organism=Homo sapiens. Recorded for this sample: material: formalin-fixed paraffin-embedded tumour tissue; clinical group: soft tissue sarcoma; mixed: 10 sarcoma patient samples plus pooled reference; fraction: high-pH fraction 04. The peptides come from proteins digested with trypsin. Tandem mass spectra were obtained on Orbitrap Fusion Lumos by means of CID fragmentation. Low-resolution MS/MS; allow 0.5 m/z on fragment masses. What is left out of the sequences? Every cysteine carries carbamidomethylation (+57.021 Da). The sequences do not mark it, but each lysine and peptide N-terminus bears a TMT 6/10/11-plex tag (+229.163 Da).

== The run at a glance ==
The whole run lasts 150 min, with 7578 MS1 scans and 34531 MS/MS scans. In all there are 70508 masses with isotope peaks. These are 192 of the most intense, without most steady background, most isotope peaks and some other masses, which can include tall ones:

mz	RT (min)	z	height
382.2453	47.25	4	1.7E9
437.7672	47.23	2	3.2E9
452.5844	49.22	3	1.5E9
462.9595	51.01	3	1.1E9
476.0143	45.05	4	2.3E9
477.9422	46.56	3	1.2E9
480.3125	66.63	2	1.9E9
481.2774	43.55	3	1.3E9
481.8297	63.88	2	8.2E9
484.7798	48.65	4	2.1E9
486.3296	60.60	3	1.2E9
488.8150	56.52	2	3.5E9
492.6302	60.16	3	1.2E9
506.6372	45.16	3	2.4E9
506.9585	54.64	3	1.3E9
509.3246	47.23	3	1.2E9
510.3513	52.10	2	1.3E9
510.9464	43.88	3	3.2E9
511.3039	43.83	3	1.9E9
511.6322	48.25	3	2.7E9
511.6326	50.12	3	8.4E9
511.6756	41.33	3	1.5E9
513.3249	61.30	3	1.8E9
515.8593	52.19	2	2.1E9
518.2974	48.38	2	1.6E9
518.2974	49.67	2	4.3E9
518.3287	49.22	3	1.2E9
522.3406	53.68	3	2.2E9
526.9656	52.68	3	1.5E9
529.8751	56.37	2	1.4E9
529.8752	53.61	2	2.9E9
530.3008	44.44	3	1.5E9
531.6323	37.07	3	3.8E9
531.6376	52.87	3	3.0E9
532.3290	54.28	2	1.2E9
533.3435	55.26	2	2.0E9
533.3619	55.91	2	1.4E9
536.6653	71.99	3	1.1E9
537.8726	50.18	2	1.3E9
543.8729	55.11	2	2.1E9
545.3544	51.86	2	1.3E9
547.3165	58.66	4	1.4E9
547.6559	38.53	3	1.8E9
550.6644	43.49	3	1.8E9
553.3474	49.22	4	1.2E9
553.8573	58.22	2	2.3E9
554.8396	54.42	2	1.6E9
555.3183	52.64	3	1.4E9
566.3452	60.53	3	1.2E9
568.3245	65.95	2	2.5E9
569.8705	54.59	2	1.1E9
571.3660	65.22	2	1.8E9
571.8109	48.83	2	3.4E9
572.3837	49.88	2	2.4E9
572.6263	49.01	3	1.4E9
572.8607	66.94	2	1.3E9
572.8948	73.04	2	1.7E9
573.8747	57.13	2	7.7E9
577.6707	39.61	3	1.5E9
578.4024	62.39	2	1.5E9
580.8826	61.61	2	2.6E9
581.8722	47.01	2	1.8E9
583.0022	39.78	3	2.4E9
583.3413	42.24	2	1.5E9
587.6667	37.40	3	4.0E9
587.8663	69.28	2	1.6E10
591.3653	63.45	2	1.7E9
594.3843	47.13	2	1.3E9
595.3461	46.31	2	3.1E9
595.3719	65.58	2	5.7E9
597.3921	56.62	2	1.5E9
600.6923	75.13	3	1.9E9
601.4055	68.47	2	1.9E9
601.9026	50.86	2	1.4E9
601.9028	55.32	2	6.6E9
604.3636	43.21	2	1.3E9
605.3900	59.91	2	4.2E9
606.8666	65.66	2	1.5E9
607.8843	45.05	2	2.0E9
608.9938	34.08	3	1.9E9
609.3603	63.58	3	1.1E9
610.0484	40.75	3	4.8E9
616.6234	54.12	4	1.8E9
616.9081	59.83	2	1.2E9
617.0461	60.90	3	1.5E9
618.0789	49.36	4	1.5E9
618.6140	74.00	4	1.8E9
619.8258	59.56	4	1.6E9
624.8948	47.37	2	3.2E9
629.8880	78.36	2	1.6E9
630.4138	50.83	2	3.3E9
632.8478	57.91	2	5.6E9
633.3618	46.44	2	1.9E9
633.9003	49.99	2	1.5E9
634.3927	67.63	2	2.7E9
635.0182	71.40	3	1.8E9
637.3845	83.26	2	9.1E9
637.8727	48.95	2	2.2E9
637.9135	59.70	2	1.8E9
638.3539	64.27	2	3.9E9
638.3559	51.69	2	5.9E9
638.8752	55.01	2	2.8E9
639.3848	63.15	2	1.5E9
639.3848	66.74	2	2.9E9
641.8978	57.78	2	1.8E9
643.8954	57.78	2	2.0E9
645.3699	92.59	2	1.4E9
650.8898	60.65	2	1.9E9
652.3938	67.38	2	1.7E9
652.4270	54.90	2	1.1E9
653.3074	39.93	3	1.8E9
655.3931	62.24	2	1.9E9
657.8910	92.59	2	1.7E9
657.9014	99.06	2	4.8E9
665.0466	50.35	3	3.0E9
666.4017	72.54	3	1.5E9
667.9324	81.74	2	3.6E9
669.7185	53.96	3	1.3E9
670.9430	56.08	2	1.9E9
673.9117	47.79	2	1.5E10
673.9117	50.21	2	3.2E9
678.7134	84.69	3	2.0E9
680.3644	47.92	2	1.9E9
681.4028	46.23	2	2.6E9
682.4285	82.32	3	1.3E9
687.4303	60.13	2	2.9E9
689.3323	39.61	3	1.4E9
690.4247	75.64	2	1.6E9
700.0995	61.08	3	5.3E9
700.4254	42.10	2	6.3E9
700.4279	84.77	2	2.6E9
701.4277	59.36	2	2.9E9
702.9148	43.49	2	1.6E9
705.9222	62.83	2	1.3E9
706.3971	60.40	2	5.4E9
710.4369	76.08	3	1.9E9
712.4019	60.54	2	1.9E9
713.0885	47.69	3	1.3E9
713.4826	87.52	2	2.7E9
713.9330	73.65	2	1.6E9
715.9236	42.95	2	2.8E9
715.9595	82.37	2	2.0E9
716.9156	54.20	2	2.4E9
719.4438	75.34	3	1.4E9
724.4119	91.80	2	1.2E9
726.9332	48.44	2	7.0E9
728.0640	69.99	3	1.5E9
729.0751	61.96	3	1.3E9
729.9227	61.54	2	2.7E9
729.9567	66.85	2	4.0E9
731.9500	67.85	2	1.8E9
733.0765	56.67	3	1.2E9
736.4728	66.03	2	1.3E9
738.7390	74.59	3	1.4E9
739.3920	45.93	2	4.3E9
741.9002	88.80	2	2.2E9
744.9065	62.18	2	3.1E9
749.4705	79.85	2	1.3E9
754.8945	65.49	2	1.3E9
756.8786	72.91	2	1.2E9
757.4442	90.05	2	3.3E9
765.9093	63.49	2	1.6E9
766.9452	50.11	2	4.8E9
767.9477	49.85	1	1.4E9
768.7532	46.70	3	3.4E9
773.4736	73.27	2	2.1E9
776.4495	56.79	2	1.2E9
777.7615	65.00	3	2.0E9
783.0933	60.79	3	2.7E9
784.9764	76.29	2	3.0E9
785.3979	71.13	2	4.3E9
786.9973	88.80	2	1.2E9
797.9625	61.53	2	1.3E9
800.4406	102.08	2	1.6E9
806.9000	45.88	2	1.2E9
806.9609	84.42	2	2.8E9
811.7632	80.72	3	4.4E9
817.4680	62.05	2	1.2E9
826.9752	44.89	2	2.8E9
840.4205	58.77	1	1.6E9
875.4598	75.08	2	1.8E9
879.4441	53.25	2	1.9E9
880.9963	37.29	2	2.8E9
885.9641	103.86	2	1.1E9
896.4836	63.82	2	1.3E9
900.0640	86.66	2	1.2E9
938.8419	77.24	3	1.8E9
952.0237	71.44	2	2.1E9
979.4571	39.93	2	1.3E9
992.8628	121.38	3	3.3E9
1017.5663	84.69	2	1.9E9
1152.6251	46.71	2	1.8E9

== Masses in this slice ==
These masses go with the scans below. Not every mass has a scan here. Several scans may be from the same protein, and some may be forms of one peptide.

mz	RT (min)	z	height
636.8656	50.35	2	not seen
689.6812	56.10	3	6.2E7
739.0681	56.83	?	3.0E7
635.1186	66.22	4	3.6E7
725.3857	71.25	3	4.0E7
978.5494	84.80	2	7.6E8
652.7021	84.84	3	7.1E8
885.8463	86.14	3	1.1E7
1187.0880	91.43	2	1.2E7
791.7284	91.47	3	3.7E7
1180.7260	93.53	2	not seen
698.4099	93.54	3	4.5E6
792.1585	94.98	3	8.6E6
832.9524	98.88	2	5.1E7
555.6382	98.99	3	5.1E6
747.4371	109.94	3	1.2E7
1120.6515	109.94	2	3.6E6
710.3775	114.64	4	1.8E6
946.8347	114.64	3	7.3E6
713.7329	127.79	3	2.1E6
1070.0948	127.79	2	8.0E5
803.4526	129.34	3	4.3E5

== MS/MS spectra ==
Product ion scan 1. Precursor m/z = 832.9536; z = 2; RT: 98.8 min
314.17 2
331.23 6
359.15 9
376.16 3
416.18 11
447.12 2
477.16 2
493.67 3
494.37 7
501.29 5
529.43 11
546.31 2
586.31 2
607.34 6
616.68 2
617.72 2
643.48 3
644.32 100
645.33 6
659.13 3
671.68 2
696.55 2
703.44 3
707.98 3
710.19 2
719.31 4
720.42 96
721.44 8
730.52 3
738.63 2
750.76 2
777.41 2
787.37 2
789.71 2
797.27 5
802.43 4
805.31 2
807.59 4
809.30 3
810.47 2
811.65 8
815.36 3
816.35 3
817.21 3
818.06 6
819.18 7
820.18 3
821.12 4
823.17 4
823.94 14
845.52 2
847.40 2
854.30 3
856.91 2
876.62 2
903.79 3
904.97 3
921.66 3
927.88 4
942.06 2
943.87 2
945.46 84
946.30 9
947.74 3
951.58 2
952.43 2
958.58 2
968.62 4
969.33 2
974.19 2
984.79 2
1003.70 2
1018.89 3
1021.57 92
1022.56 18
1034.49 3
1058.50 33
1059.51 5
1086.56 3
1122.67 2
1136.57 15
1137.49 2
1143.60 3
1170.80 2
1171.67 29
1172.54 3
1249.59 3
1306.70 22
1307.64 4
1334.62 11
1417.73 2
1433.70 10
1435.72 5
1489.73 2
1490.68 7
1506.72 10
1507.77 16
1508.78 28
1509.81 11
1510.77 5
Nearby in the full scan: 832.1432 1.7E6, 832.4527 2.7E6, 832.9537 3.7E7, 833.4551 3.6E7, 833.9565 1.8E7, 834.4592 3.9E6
Peak labels: 314.17 (y3-NH3), 359.15 (b1), 416.18 (b2), 494.37 (y4), 501.29 (a3), 529.43 (b3), 607.34 (y5), 644.32 (b4), 645.33 (b4 M+1), 703.44 (y6-NH3), 720.42 (y6), 721.44 (y6 M+1), 802.43 (a5), 823.94 (prec-H2O++), 945.46 (b6), 946.30 (b6 M+1), 1021.57 (y8), 1022.56 (y8 M+1), 1058.50 (b7), 1059.51 (b7 M+1), 1136.57 (y9), 1137.49 (y9 M+1), 1143.60 (a8), 1171.67 (b8), 1172.54 (b8 M+1), 1249.59 (y10), 1306.70 (y11), 1307.64 (y11 M+1), 1334.62 (b9), 1433.70 (b10), 1490.68 (b11)
Match: EGLDWDLIYVGR
Confidence: confident
Competing matches: none
Protein: Procollagen galactosyltransferase 1 (COLGALT1, Q8NBJ5)

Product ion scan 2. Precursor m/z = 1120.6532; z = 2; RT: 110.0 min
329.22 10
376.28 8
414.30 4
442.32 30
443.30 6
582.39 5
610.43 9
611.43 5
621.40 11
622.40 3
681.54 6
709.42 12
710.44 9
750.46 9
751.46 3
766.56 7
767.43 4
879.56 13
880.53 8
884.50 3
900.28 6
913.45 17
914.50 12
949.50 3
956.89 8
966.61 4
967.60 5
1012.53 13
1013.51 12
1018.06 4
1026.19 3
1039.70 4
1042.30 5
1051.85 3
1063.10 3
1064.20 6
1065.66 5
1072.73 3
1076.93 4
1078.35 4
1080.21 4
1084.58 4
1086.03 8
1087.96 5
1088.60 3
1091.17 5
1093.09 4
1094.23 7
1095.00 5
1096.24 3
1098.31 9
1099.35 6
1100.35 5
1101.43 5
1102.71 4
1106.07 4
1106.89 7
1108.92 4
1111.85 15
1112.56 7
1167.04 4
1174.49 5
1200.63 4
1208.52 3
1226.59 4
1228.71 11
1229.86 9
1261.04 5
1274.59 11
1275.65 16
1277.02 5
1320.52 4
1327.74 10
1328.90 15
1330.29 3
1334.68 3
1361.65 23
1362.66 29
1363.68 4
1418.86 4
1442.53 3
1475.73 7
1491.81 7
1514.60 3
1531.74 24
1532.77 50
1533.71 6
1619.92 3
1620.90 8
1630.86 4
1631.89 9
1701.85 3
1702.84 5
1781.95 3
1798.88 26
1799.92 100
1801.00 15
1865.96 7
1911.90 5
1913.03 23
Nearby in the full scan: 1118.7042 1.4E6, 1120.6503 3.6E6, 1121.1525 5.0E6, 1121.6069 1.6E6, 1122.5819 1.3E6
Peak labels: 329.22 (b1), 376.28 (y1), 414.30 (a2), 442.32 (b2), 443.30 (b2 M+1), 582.39 (a4), 610.43 (b4), 611.43 (b4 M+1), 621.40 (y3), 622.40 (y3 M+1), 709.42 (b5), 750.46 (y4), 751.46 (y4 M+1), 879.56 (b7), 880.53 (b7 M+1), 913.45 (y5), 914.50 (y5 M+1), 956.89 (y15++), 966.61 (b8), 1012.53 (y6), 1111.85 (prec-H2O++), 1228.71 (b10), 1229.86 (b10 M+1), 1274.59 (y8), 1327.74 (b11), 1361.65 (y9), 1531.74 (y11), 1619.92 (b13), 1630.86 (y12), 1701.85 (y13), 1781.95 (y14-NH3), 1798.88 (y14)
Match: VLPAVGISYVVYENMK
Confidence: confident
Competing matches: none
Protein: Mitochondrial adenyl nucleotide antiporter SLC25A24 (SLC25A24, Q6NUK1)

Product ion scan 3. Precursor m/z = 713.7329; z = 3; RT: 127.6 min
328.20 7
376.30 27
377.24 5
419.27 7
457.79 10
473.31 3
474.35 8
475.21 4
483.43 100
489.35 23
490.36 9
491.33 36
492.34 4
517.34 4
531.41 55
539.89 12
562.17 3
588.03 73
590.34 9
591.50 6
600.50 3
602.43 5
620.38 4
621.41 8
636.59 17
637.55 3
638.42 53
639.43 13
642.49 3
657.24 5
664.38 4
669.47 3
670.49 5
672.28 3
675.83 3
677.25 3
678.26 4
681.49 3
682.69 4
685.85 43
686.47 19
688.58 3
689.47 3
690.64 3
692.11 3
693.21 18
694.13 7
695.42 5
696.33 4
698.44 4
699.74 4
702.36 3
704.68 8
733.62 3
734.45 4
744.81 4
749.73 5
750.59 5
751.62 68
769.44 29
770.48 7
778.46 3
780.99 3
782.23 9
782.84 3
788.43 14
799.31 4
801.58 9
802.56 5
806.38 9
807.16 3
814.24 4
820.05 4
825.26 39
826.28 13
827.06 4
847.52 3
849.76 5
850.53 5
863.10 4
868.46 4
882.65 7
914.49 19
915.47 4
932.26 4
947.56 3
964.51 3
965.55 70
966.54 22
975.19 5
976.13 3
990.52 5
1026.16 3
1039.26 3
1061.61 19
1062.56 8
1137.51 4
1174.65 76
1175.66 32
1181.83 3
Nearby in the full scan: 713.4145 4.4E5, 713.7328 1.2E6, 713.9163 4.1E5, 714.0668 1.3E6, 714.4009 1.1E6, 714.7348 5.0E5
Peak labels: 376.30 (y1), 377.24 (y1 M+1), 457.79 (b6++), 473.31 (y2-H2O), 474.35 (b2), 483.43 (y6++), 491.33 (y2), 492.34 (y2 M+1), 531.41 (b7++), 539.89 (y7++), 588.03 (b8++), 620.38 (y3-H2O), 621.41 (y3-NH3), 636.59 (b9++), 638.42 (y3), 639.43 (y3 M+1), 670.49 (b4), 685.85 (b10++), 751.62 (b11++), 769.44 (y4), 770.48 (y4 M+1), 825.26 (b12++), 850.53 (y5-H2O), 868.46 (y5), 914.49 (b6), 915.47 (b6 M+1), 947.56 (y6-H2O), 965.55 (y6), 966.54 (y6 M+1), 1061.61 (b7), 1062.56 (b7 M+1), 1174.65 (b8), 1175.66 (b8 M+1)
Match: MLPVDEFLPVMFDK
Confidence: confident
Competing matches: none
Protein: Procollagen galactosyltransferase 1 (COLGALT1, Q8NBJ5)

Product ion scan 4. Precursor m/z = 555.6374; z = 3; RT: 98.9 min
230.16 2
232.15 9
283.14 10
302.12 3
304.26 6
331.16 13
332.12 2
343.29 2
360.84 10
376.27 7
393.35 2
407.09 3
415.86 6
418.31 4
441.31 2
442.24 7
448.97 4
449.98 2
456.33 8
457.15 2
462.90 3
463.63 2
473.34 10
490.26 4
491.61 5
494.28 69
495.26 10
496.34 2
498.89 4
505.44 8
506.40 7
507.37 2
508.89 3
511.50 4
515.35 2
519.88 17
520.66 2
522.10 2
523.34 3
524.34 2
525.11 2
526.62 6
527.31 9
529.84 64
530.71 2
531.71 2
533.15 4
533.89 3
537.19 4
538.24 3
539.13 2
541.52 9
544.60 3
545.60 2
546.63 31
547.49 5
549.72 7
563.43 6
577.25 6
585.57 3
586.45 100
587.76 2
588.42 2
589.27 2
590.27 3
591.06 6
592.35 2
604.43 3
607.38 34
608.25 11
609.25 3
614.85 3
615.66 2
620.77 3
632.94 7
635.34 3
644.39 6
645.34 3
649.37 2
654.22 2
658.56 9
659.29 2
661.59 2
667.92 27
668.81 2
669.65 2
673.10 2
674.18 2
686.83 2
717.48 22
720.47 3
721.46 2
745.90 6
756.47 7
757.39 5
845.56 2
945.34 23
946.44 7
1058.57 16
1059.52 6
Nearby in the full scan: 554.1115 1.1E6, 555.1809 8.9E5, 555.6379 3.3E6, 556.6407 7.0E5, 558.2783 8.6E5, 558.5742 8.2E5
The same neutral mass as scan 1, in a different charge state and at about the same time. Recurring here: that scan's b4, b6, b7, y4, y5 and y6.
Peak labels: 232.15 (y2), 331.16 (y3), 360.84 (y6++), 418.31 (y7++), 473.34 (b6++), 494.28 (y4), 495.26 (y4 M+1), 529.84 (b7++), 586.45 (b8++), 607.38 (y5), 608.25 (y5 M+1), 644.39 (b4), 645.34 (b4 M+1), 667.92 (b9++), 717.48 (b10++), 720.47 (y6), 945.34 (b6), 946.44 (b6 M+1), 1058.57 (b7), 1059.52 (b7 M+1)
Match: EGLDWDLIYVGR
Confidence: confident
Competing matches: none
Protein: Procollagen galactosyltransferase 1 (COLGALT1, Q8NBJ5)

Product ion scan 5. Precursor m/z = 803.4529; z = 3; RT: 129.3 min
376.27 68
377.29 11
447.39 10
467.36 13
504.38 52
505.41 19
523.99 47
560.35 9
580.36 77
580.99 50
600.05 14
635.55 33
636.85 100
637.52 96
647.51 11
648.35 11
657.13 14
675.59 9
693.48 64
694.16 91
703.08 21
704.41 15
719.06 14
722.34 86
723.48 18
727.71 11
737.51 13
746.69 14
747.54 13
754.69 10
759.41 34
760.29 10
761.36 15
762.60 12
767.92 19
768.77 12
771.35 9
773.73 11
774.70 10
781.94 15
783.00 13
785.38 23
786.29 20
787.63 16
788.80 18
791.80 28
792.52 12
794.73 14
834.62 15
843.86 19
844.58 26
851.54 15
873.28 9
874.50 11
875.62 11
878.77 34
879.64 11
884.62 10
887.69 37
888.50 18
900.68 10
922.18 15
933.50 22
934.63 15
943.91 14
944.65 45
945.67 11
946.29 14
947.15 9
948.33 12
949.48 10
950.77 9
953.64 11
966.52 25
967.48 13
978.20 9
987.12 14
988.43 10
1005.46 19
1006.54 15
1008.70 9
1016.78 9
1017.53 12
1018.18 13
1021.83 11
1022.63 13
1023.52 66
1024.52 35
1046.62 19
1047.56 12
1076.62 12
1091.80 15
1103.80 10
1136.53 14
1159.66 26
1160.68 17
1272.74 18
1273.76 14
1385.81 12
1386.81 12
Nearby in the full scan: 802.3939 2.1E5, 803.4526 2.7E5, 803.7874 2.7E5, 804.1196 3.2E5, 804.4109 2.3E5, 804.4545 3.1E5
Peak labels: 376.27 (y1), 377.29 (y1 M+1), 504.38 (y2), 505.41 (y2 M+1), 523.99 (b8++), 580.36 (b9++), 635.55 (y3), 636.85 (b10++), 693.48 (b11++), 704.41 (y4-H2O), 722.34 (y4), 723.48 (y4 M+1), 851.54 (y5), 878.77 (b15-H2O++), 887.69 (b15++), 933.50 (b7), 934.63 (b7 M+1), 966.52 (y6), 1005.46 (y7-H2O), 1006.54 (y7-H2O M+1), 1023.52 (y7), 1024.52 (y7 M+1), 1046.62 (b8), 1047.56 (b8 M+1), 1136.53 (y8), 1159.66 (b9), 1160.68 (b9 M+1), 1272.74 (b10), 1273.76 (b10 M+1), 1385.81 (b11), 1386.81 (b11 M+1)
Match: TGSDLMVLLLLGDESMQK
Confidence: confident
Competing matches: none
Protein: Rap1 GTPase-GDP dissociation stimulator 1 (RAP1GDS1, P52306)

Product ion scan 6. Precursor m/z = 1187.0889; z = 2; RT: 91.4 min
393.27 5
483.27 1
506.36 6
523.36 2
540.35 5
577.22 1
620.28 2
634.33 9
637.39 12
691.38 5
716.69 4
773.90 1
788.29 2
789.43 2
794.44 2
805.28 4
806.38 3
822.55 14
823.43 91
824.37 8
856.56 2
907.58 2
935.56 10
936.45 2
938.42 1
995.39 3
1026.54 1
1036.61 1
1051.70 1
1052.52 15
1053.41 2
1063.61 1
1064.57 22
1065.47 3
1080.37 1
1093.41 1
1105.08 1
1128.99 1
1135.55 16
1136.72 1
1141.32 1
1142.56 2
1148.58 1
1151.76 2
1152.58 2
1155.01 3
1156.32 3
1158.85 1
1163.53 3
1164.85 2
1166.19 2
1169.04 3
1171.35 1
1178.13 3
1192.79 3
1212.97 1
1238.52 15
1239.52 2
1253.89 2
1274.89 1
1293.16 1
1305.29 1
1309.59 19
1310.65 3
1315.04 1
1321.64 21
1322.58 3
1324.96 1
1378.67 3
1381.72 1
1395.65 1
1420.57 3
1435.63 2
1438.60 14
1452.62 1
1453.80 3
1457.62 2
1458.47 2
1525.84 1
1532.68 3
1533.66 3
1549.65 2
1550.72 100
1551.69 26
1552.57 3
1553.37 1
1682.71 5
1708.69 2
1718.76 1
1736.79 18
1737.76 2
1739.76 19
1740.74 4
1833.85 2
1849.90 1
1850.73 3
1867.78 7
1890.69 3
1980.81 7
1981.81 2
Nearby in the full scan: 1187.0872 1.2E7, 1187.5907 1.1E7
Peak labels: 393.27 (b1), 483.27 (y5), 506.36 (b2), 523.36 (y6-NH3), 540.35 (y6), 634.33 (b3), 637.39 (y7), 691.38 (b4), 794.44 (a5), 822.55 (b5), 823.43 (y8), 824.37 (y8 M+1), 935.56 (b6), 936.45 (b6 M+1), 938.42 (y9), 995.39 (y10), 1052.52 (y11), 1053.41 (y11 M+1), 1064.57 (b7), 1065.47 (b7 M+1), 1135.55 (b8), 1136.72 (b8 M+1), 1163.53 (y12-H2O), 1178.13 (prec-H2O++), 1192.79 (b9), 1238.52 (y13), 1239.52 (y13 M+1), 1309.59 (y14), 1310.65 (y14 M+1), 1321.64 (b10), 1322.58 (b10 M+1), 1378.67 (b11), 1420.57 (y15-H2O), 1435.63 (b12), 1438.60 (y15), 1532.68 (b13-H2O), 1550.72 (b13), 1551.69 (y16), 1552.57 (y16 M+1), 1682.71 (y17), 1736.79 (b14), 1737.76 (b14 M+1), 1739.76 (y18), 1740.74 (y18 M+1), 1833.85 (b15), 1850.73 (y19-NH3), 1867.78 (y19), 1980.81 (y20), 1981.81 (y20 M+1)
Match: YLQGMLEAGEGGDWPGPGGPR
Confidence: confident
Competing matches: none
Protein: PDZ and LIM domain protein 4 (PDLIM4, P50479)

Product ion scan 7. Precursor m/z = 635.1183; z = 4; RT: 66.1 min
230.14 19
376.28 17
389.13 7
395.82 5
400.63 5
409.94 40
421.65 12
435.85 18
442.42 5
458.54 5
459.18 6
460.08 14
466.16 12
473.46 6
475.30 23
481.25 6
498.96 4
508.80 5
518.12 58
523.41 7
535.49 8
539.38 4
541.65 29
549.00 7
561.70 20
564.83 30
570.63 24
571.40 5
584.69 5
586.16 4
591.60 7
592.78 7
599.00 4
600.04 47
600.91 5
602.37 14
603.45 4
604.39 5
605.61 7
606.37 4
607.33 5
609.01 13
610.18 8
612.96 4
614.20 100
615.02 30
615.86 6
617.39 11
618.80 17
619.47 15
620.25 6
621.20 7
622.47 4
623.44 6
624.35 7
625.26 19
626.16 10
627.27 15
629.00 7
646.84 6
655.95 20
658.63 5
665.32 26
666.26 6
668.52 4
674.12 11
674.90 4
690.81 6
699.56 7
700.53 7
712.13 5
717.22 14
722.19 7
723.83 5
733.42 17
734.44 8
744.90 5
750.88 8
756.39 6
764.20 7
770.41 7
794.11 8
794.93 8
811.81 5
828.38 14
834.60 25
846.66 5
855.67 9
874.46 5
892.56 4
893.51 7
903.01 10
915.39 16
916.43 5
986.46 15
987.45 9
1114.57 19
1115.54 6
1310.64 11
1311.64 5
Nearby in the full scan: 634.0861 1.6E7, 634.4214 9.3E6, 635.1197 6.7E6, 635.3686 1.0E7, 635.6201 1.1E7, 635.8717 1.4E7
Peak labels: 389.13 (y3), 435.85 (b5++), 442.42 (b2), 475.30 (b8+++), 518.12 (y4 or b9+++), 541.65 (b10+++), 602.37 (y13+++), 607.33 (y10++), 614.20 (b6++), 625.26 (b12+++), 655.95 (y11++), 665.32 (y5), 666.26 (y5 M+1), 674.12 (b13+++), 717.22 (b14+++), 733.42 (b4), 734.44 (b4 M+1), 828.38 (y6), 834.60 (y12++), 855.67 (b11++), 903.01 (y13++), 915.39 (y7), 916.43 (y7 M+1), 986.46 (y8), 987.45 (y8 M+1), 1114.57 (y9), 1115.54 (y9 M+1), 1310.64 (y11), 1311.64 (y11 M+1)
Match: VLQYHKPVQASYFETLR
Confidence: confident
Competing matches: none
Protein: Diphosphoinositol polyphosphate phosphohydrolase 1 (NUDT3, O95989)

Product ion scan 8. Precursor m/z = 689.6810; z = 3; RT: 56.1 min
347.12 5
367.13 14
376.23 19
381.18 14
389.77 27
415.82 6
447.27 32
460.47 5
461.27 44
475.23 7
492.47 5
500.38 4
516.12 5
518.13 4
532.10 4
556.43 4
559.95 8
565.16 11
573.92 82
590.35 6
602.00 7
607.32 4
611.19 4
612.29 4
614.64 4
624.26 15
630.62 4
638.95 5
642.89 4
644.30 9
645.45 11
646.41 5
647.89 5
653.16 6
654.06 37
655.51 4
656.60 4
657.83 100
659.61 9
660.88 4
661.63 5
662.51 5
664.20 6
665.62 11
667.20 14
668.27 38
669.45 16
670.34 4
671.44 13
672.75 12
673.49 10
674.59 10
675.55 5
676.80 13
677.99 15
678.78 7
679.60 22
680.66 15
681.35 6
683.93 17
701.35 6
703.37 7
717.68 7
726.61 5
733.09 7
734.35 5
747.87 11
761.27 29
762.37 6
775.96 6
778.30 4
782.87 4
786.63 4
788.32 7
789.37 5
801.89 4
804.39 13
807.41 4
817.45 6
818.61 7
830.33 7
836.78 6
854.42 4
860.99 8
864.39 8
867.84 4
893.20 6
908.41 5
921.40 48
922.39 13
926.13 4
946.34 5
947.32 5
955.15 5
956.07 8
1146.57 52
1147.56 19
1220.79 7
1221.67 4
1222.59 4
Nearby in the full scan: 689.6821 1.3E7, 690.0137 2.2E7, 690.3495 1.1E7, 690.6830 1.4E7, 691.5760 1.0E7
Peak labels: 347.12 (y3), 381.18 (b4++), 461.27 (y8++ or b5++), 573.92 (y10++ or b7++), 624.26 (b3), 654.06 (y11++), 701.35 (y6), 747.87 (b10++), 761.27 (b4), 762.37 (b4 M+1), 804.39 (b11++), 860.99 (b12++), 864.39 (y7), 921.40 (b5 or y8), 1146.57 (y10), 1147.56 (y10 M+1)
Match: FSCHCPQGYQLLATR
Confidence: confident
Competing matches: none
Protein: EGF-containing fibulin-like extracellular matrix protein 2 (EFEMP2, O95967)

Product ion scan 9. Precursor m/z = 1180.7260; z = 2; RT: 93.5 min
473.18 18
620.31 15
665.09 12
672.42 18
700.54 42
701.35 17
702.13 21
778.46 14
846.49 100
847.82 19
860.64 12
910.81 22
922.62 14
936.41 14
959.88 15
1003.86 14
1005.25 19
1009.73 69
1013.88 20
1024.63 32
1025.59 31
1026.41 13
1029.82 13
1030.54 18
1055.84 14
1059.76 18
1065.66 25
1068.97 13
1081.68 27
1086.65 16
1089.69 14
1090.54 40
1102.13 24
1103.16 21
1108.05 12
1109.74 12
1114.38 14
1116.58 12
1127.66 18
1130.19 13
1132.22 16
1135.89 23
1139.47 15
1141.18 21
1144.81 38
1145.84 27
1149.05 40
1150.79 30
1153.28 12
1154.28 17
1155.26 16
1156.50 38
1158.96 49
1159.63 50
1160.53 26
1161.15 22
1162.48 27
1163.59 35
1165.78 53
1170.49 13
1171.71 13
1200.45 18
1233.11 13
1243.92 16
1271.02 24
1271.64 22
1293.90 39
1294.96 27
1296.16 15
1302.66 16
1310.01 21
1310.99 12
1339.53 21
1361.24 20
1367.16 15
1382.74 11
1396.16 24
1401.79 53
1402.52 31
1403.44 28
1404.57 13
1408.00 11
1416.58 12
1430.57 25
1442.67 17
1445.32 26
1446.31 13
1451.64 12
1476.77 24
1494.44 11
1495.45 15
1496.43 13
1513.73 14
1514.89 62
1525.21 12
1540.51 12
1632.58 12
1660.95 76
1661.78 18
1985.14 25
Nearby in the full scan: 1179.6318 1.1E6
Peak labels: 620.31 (y3), 700.54 (b2), 701.35 (b2 M+1), 846.49 (y5), 1009.73 (y13++), 1030.54 (y7), 1089.69 (b5), 1171.71 (prec-H2O++), 1271.64 (y9), 1401.79 (b8), 1514.89 (b9), 1660.95 (y12), 1661.78 (y12 M+1), 1985.14 (b13)
Match: LKPEYLQALPEMLK
Confidence: confident
Competing matches: none
Protein: Glutathione S-transferase Mu 2 (GSTM2, P28161)

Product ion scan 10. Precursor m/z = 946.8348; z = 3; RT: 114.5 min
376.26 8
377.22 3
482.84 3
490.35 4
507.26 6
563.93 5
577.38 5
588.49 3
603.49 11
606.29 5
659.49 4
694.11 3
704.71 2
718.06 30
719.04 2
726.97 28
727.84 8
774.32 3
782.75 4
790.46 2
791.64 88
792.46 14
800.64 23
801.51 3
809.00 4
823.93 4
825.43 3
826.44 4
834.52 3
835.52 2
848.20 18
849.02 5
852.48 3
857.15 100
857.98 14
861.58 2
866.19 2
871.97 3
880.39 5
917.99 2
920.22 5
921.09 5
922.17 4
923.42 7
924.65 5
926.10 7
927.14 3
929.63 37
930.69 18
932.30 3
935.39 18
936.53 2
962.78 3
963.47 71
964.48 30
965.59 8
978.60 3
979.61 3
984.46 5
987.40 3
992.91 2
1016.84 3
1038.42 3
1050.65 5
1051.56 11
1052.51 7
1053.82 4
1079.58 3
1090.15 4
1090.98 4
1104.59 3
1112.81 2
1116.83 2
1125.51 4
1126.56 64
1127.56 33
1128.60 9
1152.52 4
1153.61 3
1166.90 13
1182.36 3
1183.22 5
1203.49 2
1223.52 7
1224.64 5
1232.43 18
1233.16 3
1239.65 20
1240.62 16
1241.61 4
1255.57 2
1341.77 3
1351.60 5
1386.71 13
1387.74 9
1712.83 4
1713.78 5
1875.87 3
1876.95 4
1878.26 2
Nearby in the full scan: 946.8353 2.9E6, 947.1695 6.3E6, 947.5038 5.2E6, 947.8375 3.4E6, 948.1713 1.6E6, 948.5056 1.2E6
Peak labels: 376.26 (y1), 507.26 (y2), 577.38 (b3), 603.49 (b11-H2O++), 718.06 (b13-H2O++), 726.97 (b13++), 791.64 (b14-H2O++), 800.64 (b14++), 848.20 (b15-H2O++), 852.48 (b6), 857.15 (b15++), 923.42 (b7), 929.63 (b16-H2O++ or y14++), 963.47 (y6), 964.48 (y6 M+1), 1051.56 (b9), 1126.56 (y7), 1127.56 (y7 M+1), 1152.52 (b10), 1153.61 (b10 M+1), 1166.90 (b20++), 1232.43 (b21++), 1239.65 (y8), 1240.62 (y8 M+1), 1351.60 (b12), 1386.71 (y9), 1387.74 (y9 M+1), 1712.83 (b15), 1713.78 (b15 M+1), 1875.87 (b16), 1876.95 (b16 M+1)
Match: FISGSMAGATAQTFIYPMEVMK
Confidence: confident
Competing matches: none
Protein: Mitochondrial adenyl nucleotide antiporter SLC25A24 (SLC25A24, Q6NUK1)

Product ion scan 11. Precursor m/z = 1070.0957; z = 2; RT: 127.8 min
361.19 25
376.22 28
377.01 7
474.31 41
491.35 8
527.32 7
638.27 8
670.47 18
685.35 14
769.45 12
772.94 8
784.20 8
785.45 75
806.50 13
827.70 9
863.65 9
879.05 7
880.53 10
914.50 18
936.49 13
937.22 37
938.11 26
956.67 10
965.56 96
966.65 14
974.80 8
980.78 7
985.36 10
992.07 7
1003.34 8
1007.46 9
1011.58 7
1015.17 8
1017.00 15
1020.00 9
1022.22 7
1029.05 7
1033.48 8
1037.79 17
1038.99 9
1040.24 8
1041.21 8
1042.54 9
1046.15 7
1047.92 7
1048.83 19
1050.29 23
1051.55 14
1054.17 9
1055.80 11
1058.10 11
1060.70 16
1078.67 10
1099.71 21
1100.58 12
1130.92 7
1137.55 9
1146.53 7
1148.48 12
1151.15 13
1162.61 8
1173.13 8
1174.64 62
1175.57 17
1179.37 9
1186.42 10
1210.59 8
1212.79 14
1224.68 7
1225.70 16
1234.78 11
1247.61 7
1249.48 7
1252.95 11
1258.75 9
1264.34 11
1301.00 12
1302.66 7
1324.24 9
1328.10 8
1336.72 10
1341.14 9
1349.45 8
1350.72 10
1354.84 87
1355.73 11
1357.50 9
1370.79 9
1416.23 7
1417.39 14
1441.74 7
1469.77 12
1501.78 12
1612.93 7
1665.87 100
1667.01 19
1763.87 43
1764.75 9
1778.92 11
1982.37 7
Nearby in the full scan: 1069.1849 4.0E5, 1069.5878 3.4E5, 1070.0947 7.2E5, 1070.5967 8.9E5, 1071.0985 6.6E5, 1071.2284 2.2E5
Same neutral mass as scan 3, in a different charge state and at about the same time. The peaks in common include scan 3's b4, b6, b8, y1, y2, y3, y4 and y6.
Peak labels: 361.19 (b1), 376.22 (y1), 474.31 (b2), 491.35 (y2), 638.27 (y3), 670.47 (b4), 769.45 (y4), 785.45 (b5), 914.50 (b6), 965.56 (y6), 966.65 (y6 M+1), 1033.48 (a7), 1078.67 (y7), 1174.64 (b8), 1175.57 (b8 M+1), 1225.70 (y8), 1336.72 (y9-H2O), 1354.84 (y9), 1355.73 (y9 M+1), 1370.79 (b10), 1469.77 (y10), 1501.78 (b11), 1665.87 (y12), 1667.01 (y12 M+1), 1763.87 (b13), 1764.75 (b13 M+1), 1778.92 (y13)
Match: MLPVDEFLPVMFDK
Confidence: confident
Competing matches: none
Protein: Procollagen galactosyltransferase 1 (COLGALT1, Q8NBJ5)

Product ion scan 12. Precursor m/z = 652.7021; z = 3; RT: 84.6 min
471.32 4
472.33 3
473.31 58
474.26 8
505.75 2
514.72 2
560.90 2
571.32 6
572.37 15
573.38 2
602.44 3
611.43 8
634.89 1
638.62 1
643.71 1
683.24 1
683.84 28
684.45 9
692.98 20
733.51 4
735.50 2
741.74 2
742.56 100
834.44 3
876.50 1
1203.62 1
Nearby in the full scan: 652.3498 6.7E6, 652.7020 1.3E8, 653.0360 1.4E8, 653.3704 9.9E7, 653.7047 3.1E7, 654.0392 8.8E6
Peak labels: 473.31 (b3), 474.26 (b3 M+1), 571.32 (b4-NH3), 602.44 (y6-H2O++), 611.43 (y6++), 735.50 (b5), 742.56 (y8++)
Match: GDADM(+15.99)YDLPKK
Confidence: probable
Competing matches: none
Protein: Emerin (EMD, P50402)

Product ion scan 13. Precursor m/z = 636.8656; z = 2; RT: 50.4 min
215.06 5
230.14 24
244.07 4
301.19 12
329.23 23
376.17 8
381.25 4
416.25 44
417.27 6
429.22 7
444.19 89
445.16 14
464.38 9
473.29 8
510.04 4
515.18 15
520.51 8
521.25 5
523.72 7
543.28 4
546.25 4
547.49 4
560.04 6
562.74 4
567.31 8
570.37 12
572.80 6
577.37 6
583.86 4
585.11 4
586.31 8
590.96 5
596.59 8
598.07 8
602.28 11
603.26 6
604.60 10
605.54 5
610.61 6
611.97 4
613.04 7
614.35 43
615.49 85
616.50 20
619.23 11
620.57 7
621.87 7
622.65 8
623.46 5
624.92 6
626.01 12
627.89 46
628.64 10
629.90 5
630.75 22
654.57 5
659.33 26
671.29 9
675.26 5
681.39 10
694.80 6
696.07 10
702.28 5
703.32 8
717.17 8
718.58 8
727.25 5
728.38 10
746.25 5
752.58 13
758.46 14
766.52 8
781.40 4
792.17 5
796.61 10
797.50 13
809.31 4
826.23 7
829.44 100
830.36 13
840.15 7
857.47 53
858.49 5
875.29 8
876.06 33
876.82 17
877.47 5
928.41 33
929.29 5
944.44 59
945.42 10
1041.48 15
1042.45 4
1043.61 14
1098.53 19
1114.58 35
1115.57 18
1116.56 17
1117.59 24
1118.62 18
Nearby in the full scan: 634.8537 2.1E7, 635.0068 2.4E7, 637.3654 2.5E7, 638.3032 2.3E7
Peak labels: 215.06 (y2-NH3), 301.19 (a1), 329.23 (b1), 416.25 (y4 or a2), 444.19 (b2), 445.16 (b2 M+1), 515.18 (b3), 586.31 (a4), 602.28 (y6), 614.35 (b4), 627.89 (prec-H2O++), 659.33 (y7), 671.29 (b5), 728.38 (b6), 758.46 (y8), 829.44 (y9), 830.36 (y9 M+1), 857.47 (b7), 858.49 (b7 M+1), 928.41 (b8), 929.29 (b8 M+1), 944.44 (y10), 945.42 (y10 M+1), 1041.48 (b9), 1042.45 (b9 M+1), 1098.53 (b10)
Match: VDAVGGEALGR
Confidence: confident
Competing matches: none
Protein: Hemoglobin subunit delta (HBD, P02042) (or a close relative)

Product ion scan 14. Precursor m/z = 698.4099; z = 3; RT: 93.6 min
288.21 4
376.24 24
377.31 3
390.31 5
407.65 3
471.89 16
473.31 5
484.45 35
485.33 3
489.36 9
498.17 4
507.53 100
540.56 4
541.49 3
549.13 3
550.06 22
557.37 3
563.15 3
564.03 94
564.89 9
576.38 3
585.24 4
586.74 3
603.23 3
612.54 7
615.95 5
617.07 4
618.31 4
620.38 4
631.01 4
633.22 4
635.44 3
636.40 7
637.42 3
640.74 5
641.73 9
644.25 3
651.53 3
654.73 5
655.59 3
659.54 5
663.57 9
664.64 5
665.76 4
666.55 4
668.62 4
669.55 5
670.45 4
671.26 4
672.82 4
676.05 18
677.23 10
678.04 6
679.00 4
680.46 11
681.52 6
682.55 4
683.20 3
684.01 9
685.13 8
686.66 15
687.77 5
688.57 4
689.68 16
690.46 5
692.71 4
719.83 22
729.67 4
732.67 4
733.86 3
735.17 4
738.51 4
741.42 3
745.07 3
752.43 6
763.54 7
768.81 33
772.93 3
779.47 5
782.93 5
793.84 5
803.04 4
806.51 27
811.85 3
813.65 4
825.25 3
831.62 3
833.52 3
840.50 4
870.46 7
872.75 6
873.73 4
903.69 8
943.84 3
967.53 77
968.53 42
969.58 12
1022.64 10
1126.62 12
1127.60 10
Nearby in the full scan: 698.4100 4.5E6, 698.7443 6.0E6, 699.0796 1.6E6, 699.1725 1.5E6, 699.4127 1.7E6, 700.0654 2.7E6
Peak labels: 288.21 (y2), 471.89 (b6++), 484.45 (y9++), 507.53 (b7++), 564.03 (b8++), 680.46 (b11-H2O++), 689.68 (b11++), 779.47 (b5), 870.46 (y8), 967.53 (y9), 968.53 (y9 M+1), 1126.62 (b8), 1127.60 (b8 M+1)
Match: LDHALYALPGPTIVDLR
Confidence: confident
Competing matches: none
Protein: Heat shock protein beta-3 (HSPB3, Q12988)

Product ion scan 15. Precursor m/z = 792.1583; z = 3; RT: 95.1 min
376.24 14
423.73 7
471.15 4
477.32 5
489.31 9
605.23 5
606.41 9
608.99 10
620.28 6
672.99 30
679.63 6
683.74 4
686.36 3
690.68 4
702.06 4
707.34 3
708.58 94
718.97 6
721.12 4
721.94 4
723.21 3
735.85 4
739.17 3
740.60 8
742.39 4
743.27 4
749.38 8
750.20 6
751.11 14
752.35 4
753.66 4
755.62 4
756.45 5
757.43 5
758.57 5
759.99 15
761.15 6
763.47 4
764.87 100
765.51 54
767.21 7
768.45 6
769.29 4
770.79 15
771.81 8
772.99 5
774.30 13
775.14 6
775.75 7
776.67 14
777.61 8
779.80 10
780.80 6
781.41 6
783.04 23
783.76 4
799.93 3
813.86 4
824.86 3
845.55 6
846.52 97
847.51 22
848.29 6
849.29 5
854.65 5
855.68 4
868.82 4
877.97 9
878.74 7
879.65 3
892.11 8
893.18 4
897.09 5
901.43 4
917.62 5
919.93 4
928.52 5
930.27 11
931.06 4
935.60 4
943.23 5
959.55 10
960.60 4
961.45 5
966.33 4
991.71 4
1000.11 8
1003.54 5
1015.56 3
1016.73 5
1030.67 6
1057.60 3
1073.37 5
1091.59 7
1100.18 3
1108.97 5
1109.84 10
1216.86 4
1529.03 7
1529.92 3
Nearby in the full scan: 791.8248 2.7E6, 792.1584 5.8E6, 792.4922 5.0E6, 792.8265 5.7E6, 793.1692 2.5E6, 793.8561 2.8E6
Compared with scan 9, the neutral mass is about 14.02 Da heavier. Shared peaks include scan 9's y3, y5 and y7. Moved by the same mass, divided by the ion's charge: scan 9's b9 to 1529.03, y13++ to 1016.73.
Peak labels: 376.24 (y1), 489.31 (y2), 608.99 (b6++), 620.28 (y3), 672.99 (b7++), 708.58 (b8++), 749.38 (y4), 764.87 (b9++), 846.52 (y5), 847.51 (y5 M+1), 877.97 (b11++), 959.55 (y6), 960.60 (y6 M+1), 1000.11 (b13++), 1016.73 (y13++), 1030.67 (y7), 1216.86 (b6), 1529.03 (b9), 1529.92 (b9 M+1)
Match: LKPE(+14.02)YLQALPEMLK
Confidence: probable
Competing matches: none
Protein: Glutathione S-transferase Mu 2 (GSTM2, P28161)

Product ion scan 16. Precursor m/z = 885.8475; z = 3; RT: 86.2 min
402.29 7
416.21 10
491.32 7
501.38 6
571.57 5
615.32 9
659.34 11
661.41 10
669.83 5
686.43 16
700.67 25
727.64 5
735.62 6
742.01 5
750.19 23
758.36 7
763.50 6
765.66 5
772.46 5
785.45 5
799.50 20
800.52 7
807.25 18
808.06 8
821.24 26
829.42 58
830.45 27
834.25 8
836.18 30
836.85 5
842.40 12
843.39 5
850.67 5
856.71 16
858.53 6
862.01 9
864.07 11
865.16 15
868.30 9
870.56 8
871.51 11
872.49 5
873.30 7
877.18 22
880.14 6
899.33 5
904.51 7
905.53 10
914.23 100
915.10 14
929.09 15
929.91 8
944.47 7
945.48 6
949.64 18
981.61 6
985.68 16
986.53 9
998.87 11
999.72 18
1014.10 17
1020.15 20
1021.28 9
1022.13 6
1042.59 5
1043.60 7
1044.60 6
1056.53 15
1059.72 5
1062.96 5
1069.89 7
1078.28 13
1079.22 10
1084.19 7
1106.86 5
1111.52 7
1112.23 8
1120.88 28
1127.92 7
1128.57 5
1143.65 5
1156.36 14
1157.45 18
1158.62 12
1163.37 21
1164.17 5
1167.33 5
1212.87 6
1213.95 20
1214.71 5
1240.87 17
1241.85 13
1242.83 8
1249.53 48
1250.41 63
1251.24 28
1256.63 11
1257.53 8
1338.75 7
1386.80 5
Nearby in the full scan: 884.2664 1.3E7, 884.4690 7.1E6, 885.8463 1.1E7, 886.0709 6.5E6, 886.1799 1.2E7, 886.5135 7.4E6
Against scan 13, this peptide measures about 1382.80 Da heavier. The peaks in common include scan 13's y7, y8, y9 and y10.
Peak labels: 402.29 (b2), 416.21 (y4), 501.38 (b3), 615.32 (b4), 659.34 (y7), 686.43 (b5), 700.67 (b9++), 750.19 (b10++), 758.36 (y8), 799.50 (b6), 800.52 (b6 M+1), 807.25 (b11++ or y14++), 829.42 (y9), 830.45 (y9 M+1), 836.18 (y15++), 856.71 (b12++), 914.23 (b13++), 929.09 (y16++), 944.47 (y10), 949.64 (b14++), 985.68 (y17++ or b7), 1042.59 (b8), 1043.60 (y11), 1044.60 (y11 M+1), 1078.28 (y19++), 1120.88 (b18++), 1156.36 (b19++), 1163.37 (y21++), 1212.87 (b20++), 1256.63 (y13), 1257.53 (y13 M+1)
Match: TAVNALWGKVNVDAVGGEALGR
Confidence: confident
Competing matches: none
Protein: Hemoglobin subunit delta (HBD, P02042) (or a close relative)

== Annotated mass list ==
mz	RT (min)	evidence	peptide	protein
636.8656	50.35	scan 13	VDAVGGEALGR	HBD (or a close relative)
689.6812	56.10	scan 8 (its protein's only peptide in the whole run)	FSCHCPQGYQLLATR	EFEMP2 (rests on one peptide)
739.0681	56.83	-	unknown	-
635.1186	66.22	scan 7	VLQYHKPVQASYFETLR	NUDT3
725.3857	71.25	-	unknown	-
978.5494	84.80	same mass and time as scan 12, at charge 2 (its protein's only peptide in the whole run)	GDADM(+15.99)YDLPKK	EMD (rests on one peptide)
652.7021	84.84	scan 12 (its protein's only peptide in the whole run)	GDADM(+15.99)YDLPKK	EMD (rests on one peptide)
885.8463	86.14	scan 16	TAVNALWGKVNVDAVGGEALGR	HBD (or a close relative)
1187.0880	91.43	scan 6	YLQGMLEAGEGGDWPGPGGPR	PDLIM4
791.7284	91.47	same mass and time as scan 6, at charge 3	YLQGMLEAGEGGDWPGPGGPR	PDLIM4
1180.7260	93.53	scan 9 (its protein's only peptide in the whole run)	LKPEYLQALPEMLK	GSTM2 (rests on one peptide)
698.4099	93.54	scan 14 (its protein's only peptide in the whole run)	LDHALYALPGPTIVDLR	HSPB3 (rests on one peptide)
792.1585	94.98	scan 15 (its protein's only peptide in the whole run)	LKPE(+14.02)YLQALPEMLK	GSTM2 (rests on one peptide)
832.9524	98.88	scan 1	EGLDWDLIYVGR	COLGALT1
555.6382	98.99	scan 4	EGLDWDLIYVGR	COLGALT1
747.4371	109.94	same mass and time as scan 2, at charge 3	VLPAVGISYVVYENMK	SLC25A24
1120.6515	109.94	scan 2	VLPAVGISYVVYENMK	SLC25A24
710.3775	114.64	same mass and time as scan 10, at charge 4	FISGSMAGATAQTFIYPMEVMK	SLC25A24
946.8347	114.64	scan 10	FISGSMAGATAQTFIYPMEVMK	SLC25A24
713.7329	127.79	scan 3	MLPVDEFLPVMFDK	COLGALT1
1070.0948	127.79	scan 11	MLPVDEFLPVMFDK	COLGALT1
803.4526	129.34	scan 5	TGSDLMVLLLLGDESMQK	RAP1GDS1

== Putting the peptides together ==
- Scans 1, 3, 4 and 11: 2 peptides of Procollagen galactosyltransferase 1 (COLGALT1, Q8NBJ5). These scans cover residues 458-469 and 518-531 of its 622 residues.
- Scans 2 and 10: 2 peptides of Mitochondrial adenyl nucleotide antiporter SLC25A24 (SLC25A24, Q6NUK1). These scans cover residues 292-313 and 454-469 of its 477 residues.
- Scans 13 and 16: 2 peptides of Hemoglobin subunit delta (HBD, P02042). These scans cover residues 10-31 of its 147 residues.